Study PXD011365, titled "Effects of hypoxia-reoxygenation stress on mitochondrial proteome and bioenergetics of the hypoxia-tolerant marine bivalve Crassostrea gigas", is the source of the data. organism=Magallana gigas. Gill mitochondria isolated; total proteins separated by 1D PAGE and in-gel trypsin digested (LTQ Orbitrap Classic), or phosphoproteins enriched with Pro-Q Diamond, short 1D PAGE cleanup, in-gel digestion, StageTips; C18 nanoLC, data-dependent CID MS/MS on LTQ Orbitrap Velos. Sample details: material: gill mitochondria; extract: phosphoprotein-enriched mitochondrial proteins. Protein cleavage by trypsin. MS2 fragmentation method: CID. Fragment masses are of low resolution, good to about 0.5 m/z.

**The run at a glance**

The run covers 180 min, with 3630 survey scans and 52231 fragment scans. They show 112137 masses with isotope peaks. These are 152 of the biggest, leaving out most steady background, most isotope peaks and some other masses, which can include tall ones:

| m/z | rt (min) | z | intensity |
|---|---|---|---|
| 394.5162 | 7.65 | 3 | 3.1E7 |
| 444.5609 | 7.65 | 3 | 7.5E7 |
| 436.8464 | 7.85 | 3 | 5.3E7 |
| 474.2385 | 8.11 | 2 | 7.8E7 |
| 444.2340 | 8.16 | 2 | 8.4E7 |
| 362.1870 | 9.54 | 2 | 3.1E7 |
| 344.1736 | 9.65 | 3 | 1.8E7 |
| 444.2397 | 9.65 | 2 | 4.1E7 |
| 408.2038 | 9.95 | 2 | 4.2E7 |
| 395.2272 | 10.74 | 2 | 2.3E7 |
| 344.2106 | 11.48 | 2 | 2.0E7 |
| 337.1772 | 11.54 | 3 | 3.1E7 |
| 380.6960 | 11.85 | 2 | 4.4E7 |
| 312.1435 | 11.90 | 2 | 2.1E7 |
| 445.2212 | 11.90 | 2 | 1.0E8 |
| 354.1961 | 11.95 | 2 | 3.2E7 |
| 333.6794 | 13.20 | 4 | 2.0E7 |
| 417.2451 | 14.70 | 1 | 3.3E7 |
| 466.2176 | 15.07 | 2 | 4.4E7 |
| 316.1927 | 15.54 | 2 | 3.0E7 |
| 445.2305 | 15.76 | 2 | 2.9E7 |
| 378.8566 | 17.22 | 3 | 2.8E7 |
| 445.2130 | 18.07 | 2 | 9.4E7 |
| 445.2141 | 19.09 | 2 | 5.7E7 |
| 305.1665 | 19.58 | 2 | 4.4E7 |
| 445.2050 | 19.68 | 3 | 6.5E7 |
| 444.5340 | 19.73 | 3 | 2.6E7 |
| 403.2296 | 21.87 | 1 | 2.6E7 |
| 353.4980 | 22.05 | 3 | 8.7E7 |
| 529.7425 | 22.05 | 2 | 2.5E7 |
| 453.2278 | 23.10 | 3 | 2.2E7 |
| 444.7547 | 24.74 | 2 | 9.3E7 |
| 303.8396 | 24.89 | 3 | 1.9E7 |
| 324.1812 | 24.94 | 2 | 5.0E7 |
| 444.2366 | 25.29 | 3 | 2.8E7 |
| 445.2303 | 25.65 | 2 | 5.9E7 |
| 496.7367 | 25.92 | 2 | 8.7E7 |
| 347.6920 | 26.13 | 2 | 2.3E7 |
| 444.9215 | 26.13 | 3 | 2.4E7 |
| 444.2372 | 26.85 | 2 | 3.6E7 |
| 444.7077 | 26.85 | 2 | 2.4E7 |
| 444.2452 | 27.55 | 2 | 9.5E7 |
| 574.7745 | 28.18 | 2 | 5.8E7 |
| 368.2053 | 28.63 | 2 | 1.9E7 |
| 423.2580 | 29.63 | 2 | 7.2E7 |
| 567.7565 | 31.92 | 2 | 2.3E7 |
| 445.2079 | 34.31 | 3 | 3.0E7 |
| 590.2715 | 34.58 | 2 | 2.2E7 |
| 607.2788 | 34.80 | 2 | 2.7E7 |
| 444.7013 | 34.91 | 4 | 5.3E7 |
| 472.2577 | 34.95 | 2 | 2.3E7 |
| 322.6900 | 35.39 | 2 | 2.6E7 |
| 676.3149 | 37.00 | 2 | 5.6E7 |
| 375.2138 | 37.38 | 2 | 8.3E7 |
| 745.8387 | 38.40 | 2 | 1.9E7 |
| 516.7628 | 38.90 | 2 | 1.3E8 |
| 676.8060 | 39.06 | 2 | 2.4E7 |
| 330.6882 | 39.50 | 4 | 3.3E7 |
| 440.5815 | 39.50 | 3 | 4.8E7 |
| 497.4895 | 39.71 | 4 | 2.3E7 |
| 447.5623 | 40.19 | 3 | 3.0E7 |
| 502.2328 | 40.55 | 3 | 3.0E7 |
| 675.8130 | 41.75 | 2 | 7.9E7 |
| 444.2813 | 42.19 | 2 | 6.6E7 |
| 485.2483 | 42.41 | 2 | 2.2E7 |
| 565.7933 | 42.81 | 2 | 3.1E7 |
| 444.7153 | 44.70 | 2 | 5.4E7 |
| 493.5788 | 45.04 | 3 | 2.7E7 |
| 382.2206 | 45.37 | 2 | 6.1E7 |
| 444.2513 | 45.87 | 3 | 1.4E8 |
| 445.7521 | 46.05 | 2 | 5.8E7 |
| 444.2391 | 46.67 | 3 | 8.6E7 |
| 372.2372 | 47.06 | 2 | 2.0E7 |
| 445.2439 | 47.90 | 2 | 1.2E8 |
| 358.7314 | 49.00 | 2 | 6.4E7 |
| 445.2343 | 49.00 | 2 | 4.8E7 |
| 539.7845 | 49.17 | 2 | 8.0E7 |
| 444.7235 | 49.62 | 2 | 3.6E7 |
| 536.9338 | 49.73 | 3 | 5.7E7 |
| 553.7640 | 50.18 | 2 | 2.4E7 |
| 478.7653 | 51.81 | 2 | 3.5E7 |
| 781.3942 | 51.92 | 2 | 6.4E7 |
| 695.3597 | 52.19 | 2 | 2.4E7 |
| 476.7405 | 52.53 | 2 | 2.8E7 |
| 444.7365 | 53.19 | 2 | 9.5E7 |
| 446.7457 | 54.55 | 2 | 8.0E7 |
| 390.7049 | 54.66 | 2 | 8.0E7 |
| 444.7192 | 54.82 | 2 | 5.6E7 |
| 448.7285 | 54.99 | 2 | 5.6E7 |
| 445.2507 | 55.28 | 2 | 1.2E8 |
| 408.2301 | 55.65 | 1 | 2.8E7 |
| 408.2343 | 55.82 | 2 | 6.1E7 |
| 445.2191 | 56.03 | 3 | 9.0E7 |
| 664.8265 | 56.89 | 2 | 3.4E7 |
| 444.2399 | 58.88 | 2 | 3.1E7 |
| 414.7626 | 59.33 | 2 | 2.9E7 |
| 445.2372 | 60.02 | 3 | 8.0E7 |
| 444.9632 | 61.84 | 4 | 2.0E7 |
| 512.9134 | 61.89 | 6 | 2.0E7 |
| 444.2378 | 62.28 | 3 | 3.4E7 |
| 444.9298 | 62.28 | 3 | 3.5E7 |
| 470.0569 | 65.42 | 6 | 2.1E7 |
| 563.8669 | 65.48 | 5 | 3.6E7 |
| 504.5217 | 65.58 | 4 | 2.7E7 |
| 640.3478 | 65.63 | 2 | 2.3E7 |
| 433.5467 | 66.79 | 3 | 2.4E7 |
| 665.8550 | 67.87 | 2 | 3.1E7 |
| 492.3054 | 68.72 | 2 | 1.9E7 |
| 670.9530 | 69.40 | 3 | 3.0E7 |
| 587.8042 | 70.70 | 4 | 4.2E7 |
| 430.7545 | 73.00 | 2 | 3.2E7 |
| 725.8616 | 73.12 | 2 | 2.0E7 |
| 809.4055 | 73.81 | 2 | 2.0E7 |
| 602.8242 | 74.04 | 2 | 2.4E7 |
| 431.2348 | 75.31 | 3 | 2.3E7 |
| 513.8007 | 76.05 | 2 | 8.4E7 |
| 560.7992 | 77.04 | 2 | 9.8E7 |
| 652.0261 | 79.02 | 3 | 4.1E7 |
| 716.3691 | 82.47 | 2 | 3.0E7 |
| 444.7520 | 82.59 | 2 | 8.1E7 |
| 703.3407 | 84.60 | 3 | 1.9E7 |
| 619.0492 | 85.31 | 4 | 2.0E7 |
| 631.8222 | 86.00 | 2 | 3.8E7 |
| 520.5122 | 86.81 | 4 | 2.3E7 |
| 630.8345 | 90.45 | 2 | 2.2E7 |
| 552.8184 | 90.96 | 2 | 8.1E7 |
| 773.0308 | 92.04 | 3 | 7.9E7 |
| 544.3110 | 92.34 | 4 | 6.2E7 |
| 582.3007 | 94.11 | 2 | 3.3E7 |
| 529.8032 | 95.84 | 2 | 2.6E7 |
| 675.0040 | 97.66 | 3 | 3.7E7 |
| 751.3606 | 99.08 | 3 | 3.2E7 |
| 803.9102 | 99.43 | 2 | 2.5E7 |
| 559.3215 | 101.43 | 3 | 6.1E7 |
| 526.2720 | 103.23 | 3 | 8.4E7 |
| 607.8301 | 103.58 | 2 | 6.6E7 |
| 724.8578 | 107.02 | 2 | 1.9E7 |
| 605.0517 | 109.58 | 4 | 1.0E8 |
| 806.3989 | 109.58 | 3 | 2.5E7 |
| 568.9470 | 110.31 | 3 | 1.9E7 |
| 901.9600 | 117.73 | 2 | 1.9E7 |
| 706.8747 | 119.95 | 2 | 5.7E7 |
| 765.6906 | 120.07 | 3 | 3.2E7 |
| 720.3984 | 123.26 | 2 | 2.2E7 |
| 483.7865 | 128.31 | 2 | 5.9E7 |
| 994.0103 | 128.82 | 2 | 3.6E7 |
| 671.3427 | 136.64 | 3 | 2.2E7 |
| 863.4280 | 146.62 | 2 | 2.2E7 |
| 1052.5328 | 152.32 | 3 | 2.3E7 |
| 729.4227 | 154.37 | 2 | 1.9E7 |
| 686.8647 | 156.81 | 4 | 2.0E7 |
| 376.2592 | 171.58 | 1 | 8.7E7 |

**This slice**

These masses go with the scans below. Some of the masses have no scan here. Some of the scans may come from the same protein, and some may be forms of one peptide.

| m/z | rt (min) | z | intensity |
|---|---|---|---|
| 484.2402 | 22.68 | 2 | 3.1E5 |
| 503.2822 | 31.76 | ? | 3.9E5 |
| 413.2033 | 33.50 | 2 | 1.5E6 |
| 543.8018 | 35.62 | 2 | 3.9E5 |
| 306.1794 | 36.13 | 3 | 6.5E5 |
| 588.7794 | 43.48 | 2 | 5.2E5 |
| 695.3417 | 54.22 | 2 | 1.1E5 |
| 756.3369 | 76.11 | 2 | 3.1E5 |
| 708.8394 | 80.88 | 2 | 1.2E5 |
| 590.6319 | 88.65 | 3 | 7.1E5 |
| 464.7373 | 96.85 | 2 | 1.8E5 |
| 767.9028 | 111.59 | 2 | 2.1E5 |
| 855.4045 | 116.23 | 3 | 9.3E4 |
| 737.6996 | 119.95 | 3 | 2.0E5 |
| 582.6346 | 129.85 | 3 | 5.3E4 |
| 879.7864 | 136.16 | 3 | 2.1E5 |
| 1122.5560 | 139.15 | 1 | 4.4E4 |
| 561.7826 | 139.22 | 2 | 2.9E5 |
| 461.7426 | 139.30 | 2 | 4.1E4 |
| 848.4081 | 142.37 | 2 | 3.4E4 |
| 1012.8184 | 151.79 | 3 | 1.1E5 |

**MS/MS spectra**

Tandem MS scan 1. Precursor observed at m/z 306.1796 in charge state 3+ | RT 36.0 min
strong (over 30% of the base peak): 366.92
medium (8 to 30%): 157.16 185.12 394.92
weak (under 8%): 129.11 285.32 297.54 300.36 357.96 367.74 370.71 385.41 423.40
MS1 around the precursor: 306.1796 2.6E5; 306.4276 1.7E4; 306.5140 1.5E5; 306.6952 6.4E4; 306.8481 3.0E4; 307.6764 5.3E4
Best candidate: ALISHFTK, near certain
Labelled peaks: a2 = 157.16, b2 = 185.12, y6^2 = 366.92, y7^2 = 423.40

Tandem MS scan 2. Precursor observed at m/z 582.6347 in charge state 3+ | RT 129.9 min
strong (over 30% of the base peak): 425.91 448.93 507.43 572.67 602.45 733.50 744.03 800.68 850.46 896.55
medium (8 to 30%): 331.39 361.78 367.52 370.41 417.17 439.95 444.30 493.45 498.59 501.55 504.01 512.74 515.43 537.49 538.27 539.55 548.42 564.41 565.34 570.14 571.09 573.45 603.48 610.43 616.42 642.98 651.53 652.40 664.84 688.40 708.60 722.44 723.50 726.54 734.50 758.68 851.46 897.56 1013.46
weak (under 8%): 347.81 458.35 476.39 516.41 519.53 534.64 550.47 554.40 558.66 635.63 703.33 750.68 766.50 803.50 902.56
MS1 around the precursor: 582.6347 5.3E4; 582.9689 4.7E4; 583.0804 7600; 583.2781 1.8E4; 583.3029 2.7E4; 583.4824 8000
Best candidate: DDHVALAQYMSALALK, near certain
Labelled peaks: y3 = 331.39, b7^2 = 361.78, y7^2 = 367.52, b8^2 = 425.91, y4 = 444.30, y8^2 = 448.93, b9^2 = 507.43, y9^2 = 512.74, y5 = 515.43, y5 iso1 = 516.41, b5 = 538.27, y10^2 = 548.42, b10^2 = 572.67, y6 = 602.45, y6 iso1 = 603.48, b11^2 = 616.42, b12-H2O^2 = 642.98, b13^2 = 708.60, b7 = 722.44, b7 iso1 = 723.50, y7 = 733.50, y7 iso1 = 734.50, b14^2 = 744.03, y14^2 = 758.68, b15^2 = 800.68, b8 = 850.46, b8 iso1 = 851.46, y8 = 896.55, y8 iso1 = 897.56, b9 = 1013.46

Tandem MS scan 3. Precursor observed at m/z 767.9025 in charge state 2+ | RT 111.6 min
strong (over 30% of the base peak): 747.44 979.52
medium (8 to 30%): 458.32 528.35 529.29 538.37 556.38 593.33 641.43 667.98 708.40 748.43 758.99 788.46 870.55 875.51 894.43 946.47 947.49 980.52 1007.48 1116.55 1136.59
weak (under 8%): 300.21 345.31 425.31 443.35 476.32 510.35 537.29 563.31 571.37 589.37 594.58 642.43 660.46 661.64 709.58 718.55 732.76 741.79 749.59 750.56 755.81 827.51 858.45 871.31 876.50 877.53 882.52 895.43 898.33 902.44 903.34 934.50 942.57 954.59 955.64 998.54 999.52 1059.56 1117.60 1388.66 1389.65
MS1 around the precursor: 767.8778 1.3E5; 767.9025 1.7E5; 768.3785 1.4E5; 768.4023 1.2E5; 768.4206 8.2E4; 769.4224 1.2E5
Best candidate: ISFAGLAQPISDGMK, near certain
Labelled peaks: b5-H2O = 458.32, b5 = 476.32, y5 = 537.29, b6-H2O = 571.37, b6 = 589.37, b7 = 660.46, y13^2 = 667.98, y7 = 747.44, y7 iso1 = 748.43, prec-H2O^2 = 758.99, b8 = 788.46, y8-NH3 = 858.45, y8 = 875.51, y8 iso1 = 876.50, y9 = 946.47, y9 iso1 = 947.49, b10 = 998.54, y10 = 1059.56, y11 = 1116.55, y11 iso1 = 1117.60, b14 = 1388.66, b14 iso1 = 1389.65

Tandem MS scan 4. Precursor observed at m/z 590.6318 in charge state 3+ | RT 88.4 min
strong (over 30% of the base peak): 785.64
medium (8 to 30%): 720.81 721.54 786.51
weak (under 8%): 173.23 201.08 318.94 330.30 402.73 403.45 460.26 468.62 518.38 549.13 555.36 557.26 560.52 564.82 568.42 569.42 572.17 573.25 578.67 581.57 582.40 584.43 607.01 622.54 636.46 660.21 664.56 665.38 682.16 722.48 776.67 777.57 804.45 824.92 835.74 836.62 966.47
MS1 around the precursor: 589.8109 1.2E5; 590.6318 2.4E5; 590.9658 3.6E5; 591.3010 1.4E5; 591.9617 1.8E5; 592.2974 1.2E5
Best candidate: TVELDDYLGGAPVQHR, very likely
Labelled peaks: a2 = 173.23, b2 = 201.08, y12^2 = 664.56, y13^2 or b14-H2O^2 = 720.81, y14-H2O^2 = 776.67, y14^2 = 785.64

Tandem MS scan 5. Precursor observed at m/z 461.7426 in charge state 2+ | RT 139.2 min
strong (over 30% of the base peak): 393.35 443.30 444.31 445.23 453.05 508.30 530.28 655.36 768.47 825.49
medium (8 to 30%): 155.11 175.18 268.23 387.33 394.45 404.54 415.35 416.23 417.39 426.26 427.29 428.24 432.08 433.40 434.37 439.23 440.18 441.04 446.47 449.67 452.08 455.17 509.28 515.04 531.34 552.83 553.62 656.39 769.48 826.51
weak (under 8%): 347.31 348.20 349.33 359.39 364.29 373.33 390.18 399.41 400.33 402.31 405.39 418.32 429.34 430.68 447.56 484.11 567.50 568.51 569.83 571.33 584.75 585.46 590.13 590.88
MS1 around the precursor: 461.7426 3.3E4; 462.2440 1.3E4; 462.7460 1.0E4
Best candidate: PGLFDAFR, near certain
Labelled peaks: b2 = 155.11, y1 = 175.18, b3 = 268.23, a4 = 387.33, y3 = 393.35, y3 iso1 = 394.45, b4 = 415.35, prec-H2O^2 = 453.05, y4 = 508.30, y4 iso1 = 509.28, b5 = 530.28, b5 iso1 = 531.34, y5 = 655.36, y5 iso1 = 656.39, y6 = 768.47, y6 iso1 = 769.48, y7 = 825.49, y7 iso1 = 826.51

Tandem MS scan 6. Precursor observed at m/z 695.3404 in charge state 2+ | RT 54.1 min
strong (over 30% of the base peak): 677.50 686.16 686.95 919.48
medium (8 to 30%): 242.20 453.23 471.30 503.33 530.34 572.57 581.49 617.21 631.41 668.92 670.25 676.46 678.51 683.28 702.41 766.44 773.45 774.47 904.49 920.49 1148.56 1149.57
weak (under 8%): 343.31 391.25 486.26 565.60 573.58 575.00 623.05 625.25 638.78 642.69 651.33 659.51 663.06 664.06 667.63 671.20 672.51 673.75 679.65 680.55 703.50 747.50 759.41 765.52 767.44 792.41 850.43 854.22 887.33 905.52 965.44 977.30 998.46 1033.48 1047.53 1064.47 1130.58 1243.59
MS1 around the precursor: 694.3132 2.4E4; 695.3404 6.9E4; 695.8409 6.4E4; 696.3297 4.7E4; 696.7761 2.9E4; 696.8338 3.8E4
Best candidate: LDQEMAAQNELK, near certain
Labelled peaks: y2-H2O = 242.20, y8^2 = 453.23, y4 = 503.33, y10^2 = 581.49, b5 = 617.21, y5 = 631.41, y11^2 = 638.78, b6-H2O = 670.25, prec-H2O^2 = 686.16, y6 = 702.41, y6 iso1 = 703.50, b7 = 759.41, y7 = 773.45, y7 iso1 = 774.47, b8 = 887.33, y8 = 904.49, y8 iso1 = 905.52, y9 = 1033.48, b10 = 1130.58, b11 = 1243.59

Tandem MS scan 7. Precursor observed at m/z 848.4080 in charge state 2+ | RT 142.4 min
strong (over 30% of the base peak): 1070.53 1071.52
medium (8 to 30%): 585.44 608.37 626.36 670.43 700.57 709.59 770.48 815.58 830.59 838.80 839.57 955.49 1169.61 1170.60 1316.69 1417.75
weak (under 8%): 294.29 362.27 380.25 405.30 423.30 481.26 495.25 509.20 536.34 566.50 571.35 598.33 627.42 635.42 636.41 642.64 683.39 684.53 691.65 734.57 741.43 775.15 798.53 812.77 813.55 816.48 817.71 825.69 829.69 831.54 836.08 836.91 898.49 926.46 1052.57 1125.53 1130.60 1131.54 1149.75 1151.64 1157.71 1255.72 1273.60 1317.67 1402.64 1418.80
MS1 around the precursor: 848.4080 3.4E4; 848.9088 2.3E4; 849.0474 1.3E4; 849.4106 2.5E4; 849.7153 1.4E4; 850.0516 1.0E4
Best candidate: FMTFVN[Deamidated]GQSFIEFK, near certain
Labelled peaks: y2 = 294.29, b3-H2O = 362.27, b3 = 380.25, y3-H2O = 405.30, y3 = 423.30, b4-H2O = 509.20, y4 = 536.34, y10^2 = 585.44, a5 = 598.33, b5-H2O = 608.37, b5 = 626.36, b5 iso1 = 627.42, y5 = 683.39, y12-H2O^2 = 700.57, y12^2 = 709.59, b6 = 741.43, y6 = 770.48, prec-H2O^2 = 839.57, b8 = 926.46, y8 = 955.49, y9-H2O = 1052.57, y9 = 1070.53, y9 iso1 = 1071.52, y10-H2O = 1151.64, y10 = 1169.61, y10 iso1 = 1170.60, b11-H2O = 1255.72, b11 = 1273.60, y11 = 1316.69, y11 iso1 = 1317.67, b12 = 1402.64, y12 = 1417.75, y12 iso1 = 1418.80

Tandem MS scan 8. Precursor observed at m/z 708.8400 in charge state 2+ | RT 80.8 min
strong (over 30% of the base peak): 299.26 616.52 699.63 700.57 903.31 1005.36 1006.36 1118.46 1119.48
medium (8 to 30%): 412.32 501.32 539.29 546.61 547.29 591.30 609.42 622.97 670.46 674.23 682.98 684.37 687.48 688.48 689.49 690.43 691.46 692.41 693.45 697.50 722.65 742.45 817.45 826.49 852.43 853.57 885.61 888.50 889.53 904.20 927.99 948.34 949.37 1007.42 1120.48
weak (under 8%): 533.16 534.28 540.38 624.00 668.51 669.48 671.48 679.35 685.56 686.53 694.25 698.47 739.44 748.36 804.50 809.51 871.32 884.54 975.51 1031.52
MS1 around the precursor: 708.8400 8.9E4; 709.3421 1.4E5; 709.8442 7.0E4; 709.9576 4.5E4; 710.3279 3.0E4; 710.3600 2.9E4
Best candidate: no confident match

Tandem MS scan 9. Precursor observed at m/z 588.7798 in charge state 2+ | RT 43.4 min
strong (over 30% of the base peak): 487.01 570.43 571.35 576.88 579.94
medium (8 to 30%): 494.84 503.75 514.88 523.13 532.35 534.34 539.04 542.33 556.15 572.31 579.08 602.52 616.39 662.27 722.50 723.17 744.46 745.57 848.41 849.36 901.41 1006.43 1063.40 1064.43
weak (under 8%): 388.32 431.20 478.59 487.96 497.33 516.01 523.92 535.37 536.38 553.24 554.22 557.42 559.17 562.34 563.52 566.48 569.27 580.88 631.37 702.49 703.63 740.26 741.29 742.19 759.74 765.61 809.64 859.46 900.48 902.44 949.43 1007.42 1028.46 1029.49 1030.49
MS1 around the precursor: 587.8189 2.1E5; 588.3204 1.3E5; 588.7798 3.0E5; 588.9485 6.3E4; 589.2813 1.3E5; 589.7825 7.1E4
Best candidate: IGGTWQEEEK, near certain
Labelled peaks: y8-H2O^2 = 494.84, b5-H2O = 497.33, y8^2 = 503.75, y9^2 = 532.35, y4 = 534.34, y4 iso1 = 535.37, prec-H2O^2 = 579.94, y5 = 662.27, y6 = 848.41, y6 iso1 = 849.36, b8 = 901.41, b8 iso1 = 902.44, y7 = 949.43, y8 = 1006.43, y8 iso1 = 1007.42, b9 = 1030.49, y9 = 1063.40, y9 iso1 = 1064.43

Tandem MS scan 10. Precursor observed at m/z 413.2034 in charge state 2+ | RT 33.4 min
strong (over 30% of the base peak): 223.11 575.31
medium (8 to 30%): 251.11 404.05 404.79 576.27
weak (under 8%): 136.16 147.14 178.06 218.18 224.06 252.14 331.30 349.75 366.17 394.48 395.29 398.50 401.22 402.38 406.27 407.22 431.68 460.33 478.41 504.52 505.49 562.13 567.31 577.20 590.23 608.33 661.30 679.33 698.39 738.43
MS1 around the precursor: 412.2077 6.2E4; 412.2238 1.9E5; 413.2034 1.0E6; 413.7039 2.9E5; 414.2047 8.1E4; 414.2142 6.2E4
Best candidate: SYDELAK, near certain
Labelled peaks: a2 = 223.11, b2 = 251.11, b3 = 366.17, prec-H2O^2 = 404.05, y4 = 460.33, y5 = 575.31, y5 iso1 = 576.27, b5 = 608.33, y6 = 738.43

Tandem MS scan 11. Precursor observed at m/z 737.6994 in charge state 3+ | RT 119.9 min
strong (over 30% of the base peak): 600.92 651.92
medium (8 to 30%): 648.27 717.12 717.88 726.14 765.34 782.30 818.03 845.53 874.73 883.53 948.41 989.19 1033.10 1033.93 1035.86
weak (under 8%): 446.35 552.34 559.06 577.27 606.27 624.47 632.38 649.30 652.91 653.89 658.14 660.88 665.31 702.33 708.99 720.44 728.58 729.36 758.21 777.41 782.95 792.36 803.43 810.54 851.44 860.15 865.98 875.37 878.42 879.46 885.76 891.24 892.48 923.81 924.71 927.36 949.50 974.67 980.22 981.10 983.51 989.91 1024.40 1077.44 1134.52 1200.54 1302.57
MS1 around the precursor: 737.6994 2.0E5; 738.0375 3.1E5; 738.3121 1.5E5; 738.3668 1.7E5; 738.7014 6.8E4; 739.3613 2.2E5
Best candidate: SFEELKTELGEGNEAMSLVK, near certain
Labelled peaks: y5 = 577.27, b5 = 606.27, b11^2 = 632.38, y6 = 648.27, y6 iso1 = 649.30, b12-H2O^2 = 651.92, b12^2 = 660.88, b13^2 = 717.88, y7 = 777.41, b14^2 = 782.30, y15^2 = 803.43, b15^2 = 818.03, b16-H2O^2 or b16-NH3^2 = 874.73, b16^2 = 883.53, y8 = 891.24, y9 = 948.41, y9 iso1 = 949.50, b18^2 = 983.51, y18^2 = 989.19, b19^2 = 1033.10

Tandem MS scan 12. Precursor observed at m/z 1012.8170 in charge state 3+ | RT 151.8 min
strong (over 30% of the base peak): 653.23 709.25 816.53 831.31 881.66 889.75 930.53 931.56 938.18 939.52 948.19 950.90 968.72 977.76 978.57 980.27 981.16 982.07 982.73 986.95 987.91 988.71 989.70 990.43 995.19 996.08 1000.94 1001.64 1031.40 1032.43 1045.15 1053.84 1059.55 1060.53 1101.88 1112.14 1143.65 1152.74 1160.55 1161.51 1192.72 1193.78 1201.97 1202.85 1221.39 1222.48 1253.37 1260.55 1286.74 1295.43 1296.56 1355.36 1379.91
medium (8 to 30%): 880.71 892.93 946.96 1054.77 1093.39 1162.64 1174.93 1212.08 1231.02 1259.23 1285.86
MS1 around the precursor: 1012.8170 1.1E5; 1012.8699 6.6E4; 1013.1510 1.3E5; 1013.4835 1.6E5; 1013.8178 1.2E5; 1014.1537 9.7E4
Best candidate: no confident match

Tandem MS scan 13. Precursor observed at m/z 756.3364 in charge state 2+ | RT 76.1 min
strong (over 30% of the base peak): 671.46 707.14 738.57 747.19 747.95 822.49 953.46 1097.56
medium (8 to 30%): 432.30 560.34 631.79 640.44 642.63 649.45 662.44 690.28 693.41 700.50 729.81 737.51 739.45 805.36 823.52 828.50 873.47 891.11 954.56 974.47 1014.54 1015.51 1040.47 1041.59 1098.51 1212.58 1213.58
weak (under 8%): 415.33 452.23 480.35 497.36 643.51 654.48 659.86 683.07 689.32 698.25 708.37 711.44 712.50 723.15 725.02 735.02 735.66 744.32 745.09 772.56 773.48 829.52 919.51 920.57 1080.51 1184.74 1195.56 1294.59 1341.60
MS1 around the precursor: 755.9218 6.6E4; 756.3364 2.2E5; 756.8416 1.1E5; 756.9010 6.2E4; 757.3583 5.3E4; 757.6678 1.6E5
Best candidate: VAEN[Deamidated]GSMDFQDVAK, near certain
Labelled peaks: y4 = 432.30, y5 = 560.34, y12^2 = 671.46, y6-H2O = 689.32, b7 = 690.28, y13^2 = 707.14, prec-H2O^2 = 747.19, b8 = 805.36, y7 = 822.49, y7 iso1 = 823.52, y8 = 953.46, y8 iso1 = 954.56, y9 = 1040.47, y9 iso1 = 1041.59, y10 = 1097.56, y10 iso1 = 1098.51, y11 = 1212.58, y11 iso1 = 1213.58, b12 = 1294.59, y12 = 1341.60

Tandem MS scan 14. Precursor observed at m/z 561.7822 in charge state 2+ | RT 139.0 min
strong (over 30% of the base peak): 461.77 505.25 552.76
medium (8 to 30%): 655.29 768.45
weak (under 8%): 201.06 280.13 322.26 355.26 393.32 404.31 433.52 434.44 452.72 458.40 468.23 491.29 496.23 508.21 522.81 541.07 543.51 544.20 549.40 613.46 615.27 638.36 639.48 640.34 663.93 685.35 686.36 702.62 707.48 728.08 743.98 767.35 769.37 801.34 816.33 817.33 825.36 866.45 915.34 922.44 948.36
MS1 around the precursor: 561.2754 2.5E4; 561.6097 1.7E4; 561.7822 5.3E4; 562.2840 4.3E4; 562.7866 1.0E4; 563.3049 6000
Against scan 5, this peptide measures about 200.08 Da heavier. The peaks in common include scan 5's y4, y5, y6 and y7. Moved by the same mass: that scan's b2 to 355.26 (b4 here), b3 to 468.23 (b5 here), b4 to 615.27 (b6 here).
Best candidate: [Acetyl]-ASPGLFDAFR, near certain
Labelled peaks: y2 = 322.26, b4 = 355.26, y8^2 = 461.77, b5 = 468.23, y4-NH3 = 491.29, y9^2 = 505.25, y4 = 508.21, prec-H2O^2 = 552.76, b6 = 615.27, y5-NH3 = 638.36, y5-NH3 iso1 = 639.48, y5 = 655.29, y6 = 768.45, y6 iso1 = 769.37, b8 = 801.34, y7 = 825.36, y8 = 922.44

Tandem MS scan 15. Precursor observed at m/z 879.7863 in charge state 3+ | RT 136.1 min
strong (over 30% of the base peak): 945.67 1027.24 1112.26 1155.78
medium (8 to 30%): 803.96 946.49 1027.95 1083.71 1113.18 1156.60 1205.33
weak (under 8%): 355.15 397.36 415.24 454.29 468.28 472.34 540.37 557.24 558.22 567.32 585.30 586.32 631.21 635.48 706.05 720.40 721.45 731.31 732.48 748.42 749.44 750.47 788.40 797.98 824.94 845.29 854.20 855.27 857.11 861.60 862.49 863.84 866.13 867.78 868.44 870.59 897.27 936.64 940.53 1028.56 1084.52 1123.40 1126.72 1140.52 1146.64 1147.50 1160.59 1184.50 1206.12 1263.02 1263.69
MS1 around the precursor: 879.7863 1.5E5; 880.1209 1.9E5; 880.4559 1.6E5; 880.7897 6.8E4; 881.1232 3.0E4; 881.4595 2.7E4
Best candidate: LDVSGIYPPIATPFNKDESIAFDK, very likely
Labelled peaks: b6-H2O = 567.32, b6 = 585.30, b6 iso1 = 586.32, b7 = 748.42, b7 iso1 = 749.44, y22^3 = 803.96, b8 = 845.29, y17^2 = 945.67, y18^2 = 1027.24, y19^2 = 1083.71, y20^2 = 1112.26, y21^2 = 1155.78, y22^2 = 1205.33

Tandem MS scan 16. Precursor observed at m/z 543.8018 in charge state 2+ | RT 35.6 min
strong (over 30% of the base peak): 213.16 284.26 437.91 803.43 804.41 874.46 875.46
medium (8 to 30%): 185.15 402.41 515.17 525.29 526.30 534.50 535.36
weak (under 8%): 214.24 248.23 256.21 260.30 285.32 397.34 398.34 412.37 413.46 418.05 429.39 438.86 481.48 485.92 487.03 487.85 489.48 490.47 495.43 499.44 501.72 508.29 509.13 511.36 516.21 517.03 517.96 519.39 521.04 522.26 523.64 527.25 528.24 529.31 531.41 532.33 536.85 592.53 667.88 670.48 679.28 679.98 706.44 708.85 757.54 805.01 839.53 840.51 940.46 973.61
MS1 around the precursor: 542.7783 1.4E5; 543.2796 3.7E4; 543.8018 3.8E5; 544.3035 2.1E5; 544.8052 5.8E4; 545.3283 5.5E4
Best candidate: IVAPNAC[Propionamide]VTK, likely
Labelled peaks: a2 = 185.15, b2 = 213.16, y2 = 248.23, a3 = 256.21, b3 = 284.26, y7^2 = 402.41, y8^2 = 437.91, b5 = 495.43, y6 = 706.44, y7 = 803.43, y7 iso1 = 804.41, b8 = 839.53, y8 = 874.46, y8 iso1 = 875.46, b9 = 940.46, y9 = 973.61

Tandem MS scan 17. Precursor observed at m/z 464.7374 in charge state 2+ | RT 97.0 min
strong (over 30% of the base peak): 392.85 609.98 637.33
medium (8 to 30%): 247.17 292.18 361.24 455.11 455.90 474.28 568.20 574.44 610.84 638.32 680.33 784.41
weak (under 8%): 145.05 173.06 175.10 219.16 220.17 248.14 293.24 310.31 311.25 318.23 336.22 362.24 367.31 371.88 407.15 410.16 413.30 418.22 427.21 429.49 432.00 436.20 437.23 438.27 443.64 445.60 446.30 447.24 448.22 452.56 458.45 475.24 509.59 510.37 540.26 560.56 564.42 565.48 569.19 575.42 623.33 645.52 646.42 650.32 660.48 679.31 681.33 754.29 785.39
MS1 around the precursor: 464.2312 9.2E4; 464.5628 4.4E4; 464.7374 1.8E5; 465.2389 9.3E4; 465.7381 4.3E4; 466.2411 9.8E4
Best candidate: SGFYIWR, near certain
Labelled peaks: b2 = 145.05, y1 = 175.10, b3 = 292.18, y2 = 361.24, y2 iso1 = 362.24, y5^2 = 392.85, a4 = 427.21, b4 = 455.11, prec-H2O^2 = 455.90, y3 = 474.28, y3 iso1 = 475.24, a5 = 540.26, b5 = 568.20, b5 iso1 = 569.19, y4 = 637.33, y4 iso1 = 638.32, b6 = 754.29, y5 = 784.41, y5 iso1 = 785.39

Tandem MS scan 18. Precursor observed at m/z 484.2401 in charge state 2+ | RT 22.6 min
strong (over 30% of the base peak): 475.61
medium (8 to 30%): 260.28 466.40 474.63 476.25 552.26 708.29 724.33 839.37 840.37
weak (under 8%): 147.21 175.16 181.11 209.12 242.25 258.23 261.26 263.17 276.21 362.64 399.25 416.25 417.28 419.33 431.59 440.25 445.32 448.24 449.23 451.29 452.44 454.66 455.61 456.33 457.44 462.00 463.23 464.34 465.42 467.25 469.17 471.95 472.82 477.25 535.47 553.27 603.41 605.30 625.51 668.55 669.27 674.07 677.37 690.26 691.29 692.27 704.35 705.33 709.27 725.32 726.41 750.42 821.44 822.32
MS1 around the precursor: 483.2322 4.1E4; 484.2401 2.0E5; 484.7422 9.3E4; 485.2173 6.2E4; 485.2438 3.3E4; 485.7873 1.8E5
Best candidate: KDGDYELK, likely
Labelled peaks: y1 = 147.21, y2-H2O = 242.25, y2 = 260.28, b4-NH3 = 399.25, b4 = 416.25, prec-H2O^2 = 475.61, y4 = 552.26, y4 iso1 = 553.27, b6-H2O = 690.26, b6-NH3 = 691.29, b6-NH3 iso1 = 692.27, b6 = 708.29, b6 iso1 = 709.27, y6 = 724.33, y6 iso1 = 725.32, y7 = 839.37, y7 iso1 = 840.37

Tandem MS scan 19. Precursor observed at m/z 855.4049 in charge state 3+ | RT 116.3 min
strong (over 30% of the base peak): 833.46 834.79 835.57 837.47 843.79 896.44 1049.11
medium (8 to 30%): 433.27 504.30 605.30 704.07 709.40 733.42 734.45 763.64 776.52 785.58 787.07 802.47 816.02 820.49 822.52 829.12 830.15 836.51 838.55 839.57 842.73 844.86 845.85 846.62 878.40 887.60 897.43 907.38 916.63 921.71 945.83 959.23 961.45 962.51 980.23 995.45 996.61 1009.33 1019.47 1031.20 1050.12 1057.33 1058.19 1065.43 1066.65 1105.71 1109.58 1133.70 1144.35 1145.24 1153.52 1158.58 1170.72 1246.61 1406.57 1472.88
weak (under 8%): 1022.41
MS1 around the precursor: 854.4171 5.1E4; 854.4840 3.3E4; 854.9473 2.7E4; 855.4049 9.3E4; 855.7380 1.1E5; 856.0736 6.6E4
Best candidate: IPFGGYVVQGSN[Deamidated]GEYVYQTAEER, very likely
Labelled peaks: y3 = 433.27, y4 = 504.30, y5 = 605.30, b14^2 = 704.07, y6 = 733.42, b7 = 734.45, b15-H2O^2 = 776.52, b15^2 = 785.58, y14^2 = 802.47, b8 = 833.46, b16^2 = 834.79, y7-H2O = 878.40, y7 = 896.44, y7 iso1 = 897.43, b17^2 = 916.63, b9 = 961.45, b9 iso1 = 962.51, y8 = 995.45, y8 iso1 = 996.61, b19^2 = 1031.20, b20^2 or y19-H2O^2 = 1066.65, b11 = 1105.71, y9 = 1158.58

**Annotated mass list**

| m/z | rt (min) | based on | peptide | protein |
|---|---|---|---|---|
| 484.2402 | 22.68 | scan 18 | KDGDYELK (uncertain) | a variant or close relative of Dual oxidase maturation factor 1 (K1R7Y4), if the peptide is right |
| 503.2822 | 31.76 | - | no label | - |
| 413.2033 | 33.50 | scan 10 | SYDELAK | GOLD domain-containing protein (K1QBY6) |
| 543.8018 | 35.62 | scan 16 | IVAPNAC[Propionamide]VTK (uncertain) | 4-hydroxy-2-oxoglutarate aldolase, mitochondrial (A0A8W8J396), if the peptide is right |
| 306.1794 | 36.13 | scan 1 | ALISHFTK | 4-hydroxy-2-oxoglutarate aldolase, mitochondrial (A0A8W8J396) |
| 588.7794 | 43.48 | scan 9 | IGGTWQEEEK | Galectin-4 (K1QS74) |
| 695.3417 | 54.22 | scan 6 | LDQEMAAQNELK | Disheveled-associated activator of morphogenesis 1 (A0A8W8HV04) |
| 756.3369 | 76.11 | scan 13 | VAEN[Deamidated]GSMDFQDVAK | Villin-1 (K1RGK4) |
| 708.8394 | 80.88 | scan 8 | no label | - |
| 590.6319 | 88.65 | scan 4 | TVELDDYLGGAPVQHR | Villin-1 (K1RGK4) |
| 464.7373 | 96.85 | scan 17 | SGFYIWR | Villin-1 (K1RGK4) |
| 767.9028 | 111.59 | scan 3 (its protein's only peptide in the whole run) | ISFAGLAQPISDGMK | NADH-ubiquinone oxidoreductase chain 1 (Q9T7K1) (rests on one peptide) |
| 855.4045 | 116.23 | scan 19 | IPFGGYVVQGSN[Deamidated]GEYVYQTAEER | 4-hydroxy-2-oxoglutarate aldolase, mitochondrial (A0A8W8J396) |
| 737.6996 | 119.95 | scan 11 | SFEELKTELGEGNEAMSLVK | Villin-1 (K1RGK4) |
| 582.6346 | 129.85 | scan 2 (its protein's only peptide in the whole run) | DDHVALAQYMSALALK | Cytochrome P450 20A1 (A0A8W8ME99) (rests on one peptide) |
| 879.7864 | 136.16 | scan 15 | LDVSGIYPPIATPFNKDESIAFDK | a variant or close relative of 4-hydroxy-2-oxoglutarate aldolase, mitochondrial (A0A8W8J396) |
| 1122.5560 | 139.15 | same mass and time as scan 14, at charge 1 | [Acetyl]-ASPGLFDAFR | Dual oxidase maturation factor 1 (K1R7Y4) |
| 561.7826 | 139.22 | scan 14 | [Acetyl]-ASPGLFDAFR | Dual oxidase maturation factor 1 (K1R7Y4) |
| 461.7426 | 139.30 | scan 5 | PGLFDAFR | Dual oxidase maturation factor 1 (K1R7Y4) |
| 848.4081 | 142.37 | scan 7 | FMTFVN[Deamidated]GQSFIEFK | Galectin-4 (K1QS74) |
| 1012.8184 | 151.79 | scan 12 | no label | - |

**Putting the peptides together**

- Scans 1, 15 and 19: 3 peptides of 4-hydroxy-2-oxoglutarate aldolase, mitochondrial (A0A8W8J396, Magallana gigas) or of its close relatives. Scan 16 may belong here too.
- Scans 4, 11, 13 and 17: 4 peptides of Villin-1 (CGI_10025594, K1RGK4, Magallana gigas). These scans cover residues 15-21, 80-95, 725-744 and 746-759 of its 819 residues.
- Scans 5 and 14: 2 peptides of Dual oxidase maturation factor 1 (CGI_10023211, K1R7Y4, Magallana gigas). These scans cover residues 2-11 of its 427 residues. Scan 18 may belong here too.
- Scans 7 and 9: 2 peptides of Galectin-4 (CGI_10015451, K1QS74, Magallana gigas). These scans cover residues 333-342 and 464-477 of its 539 residues.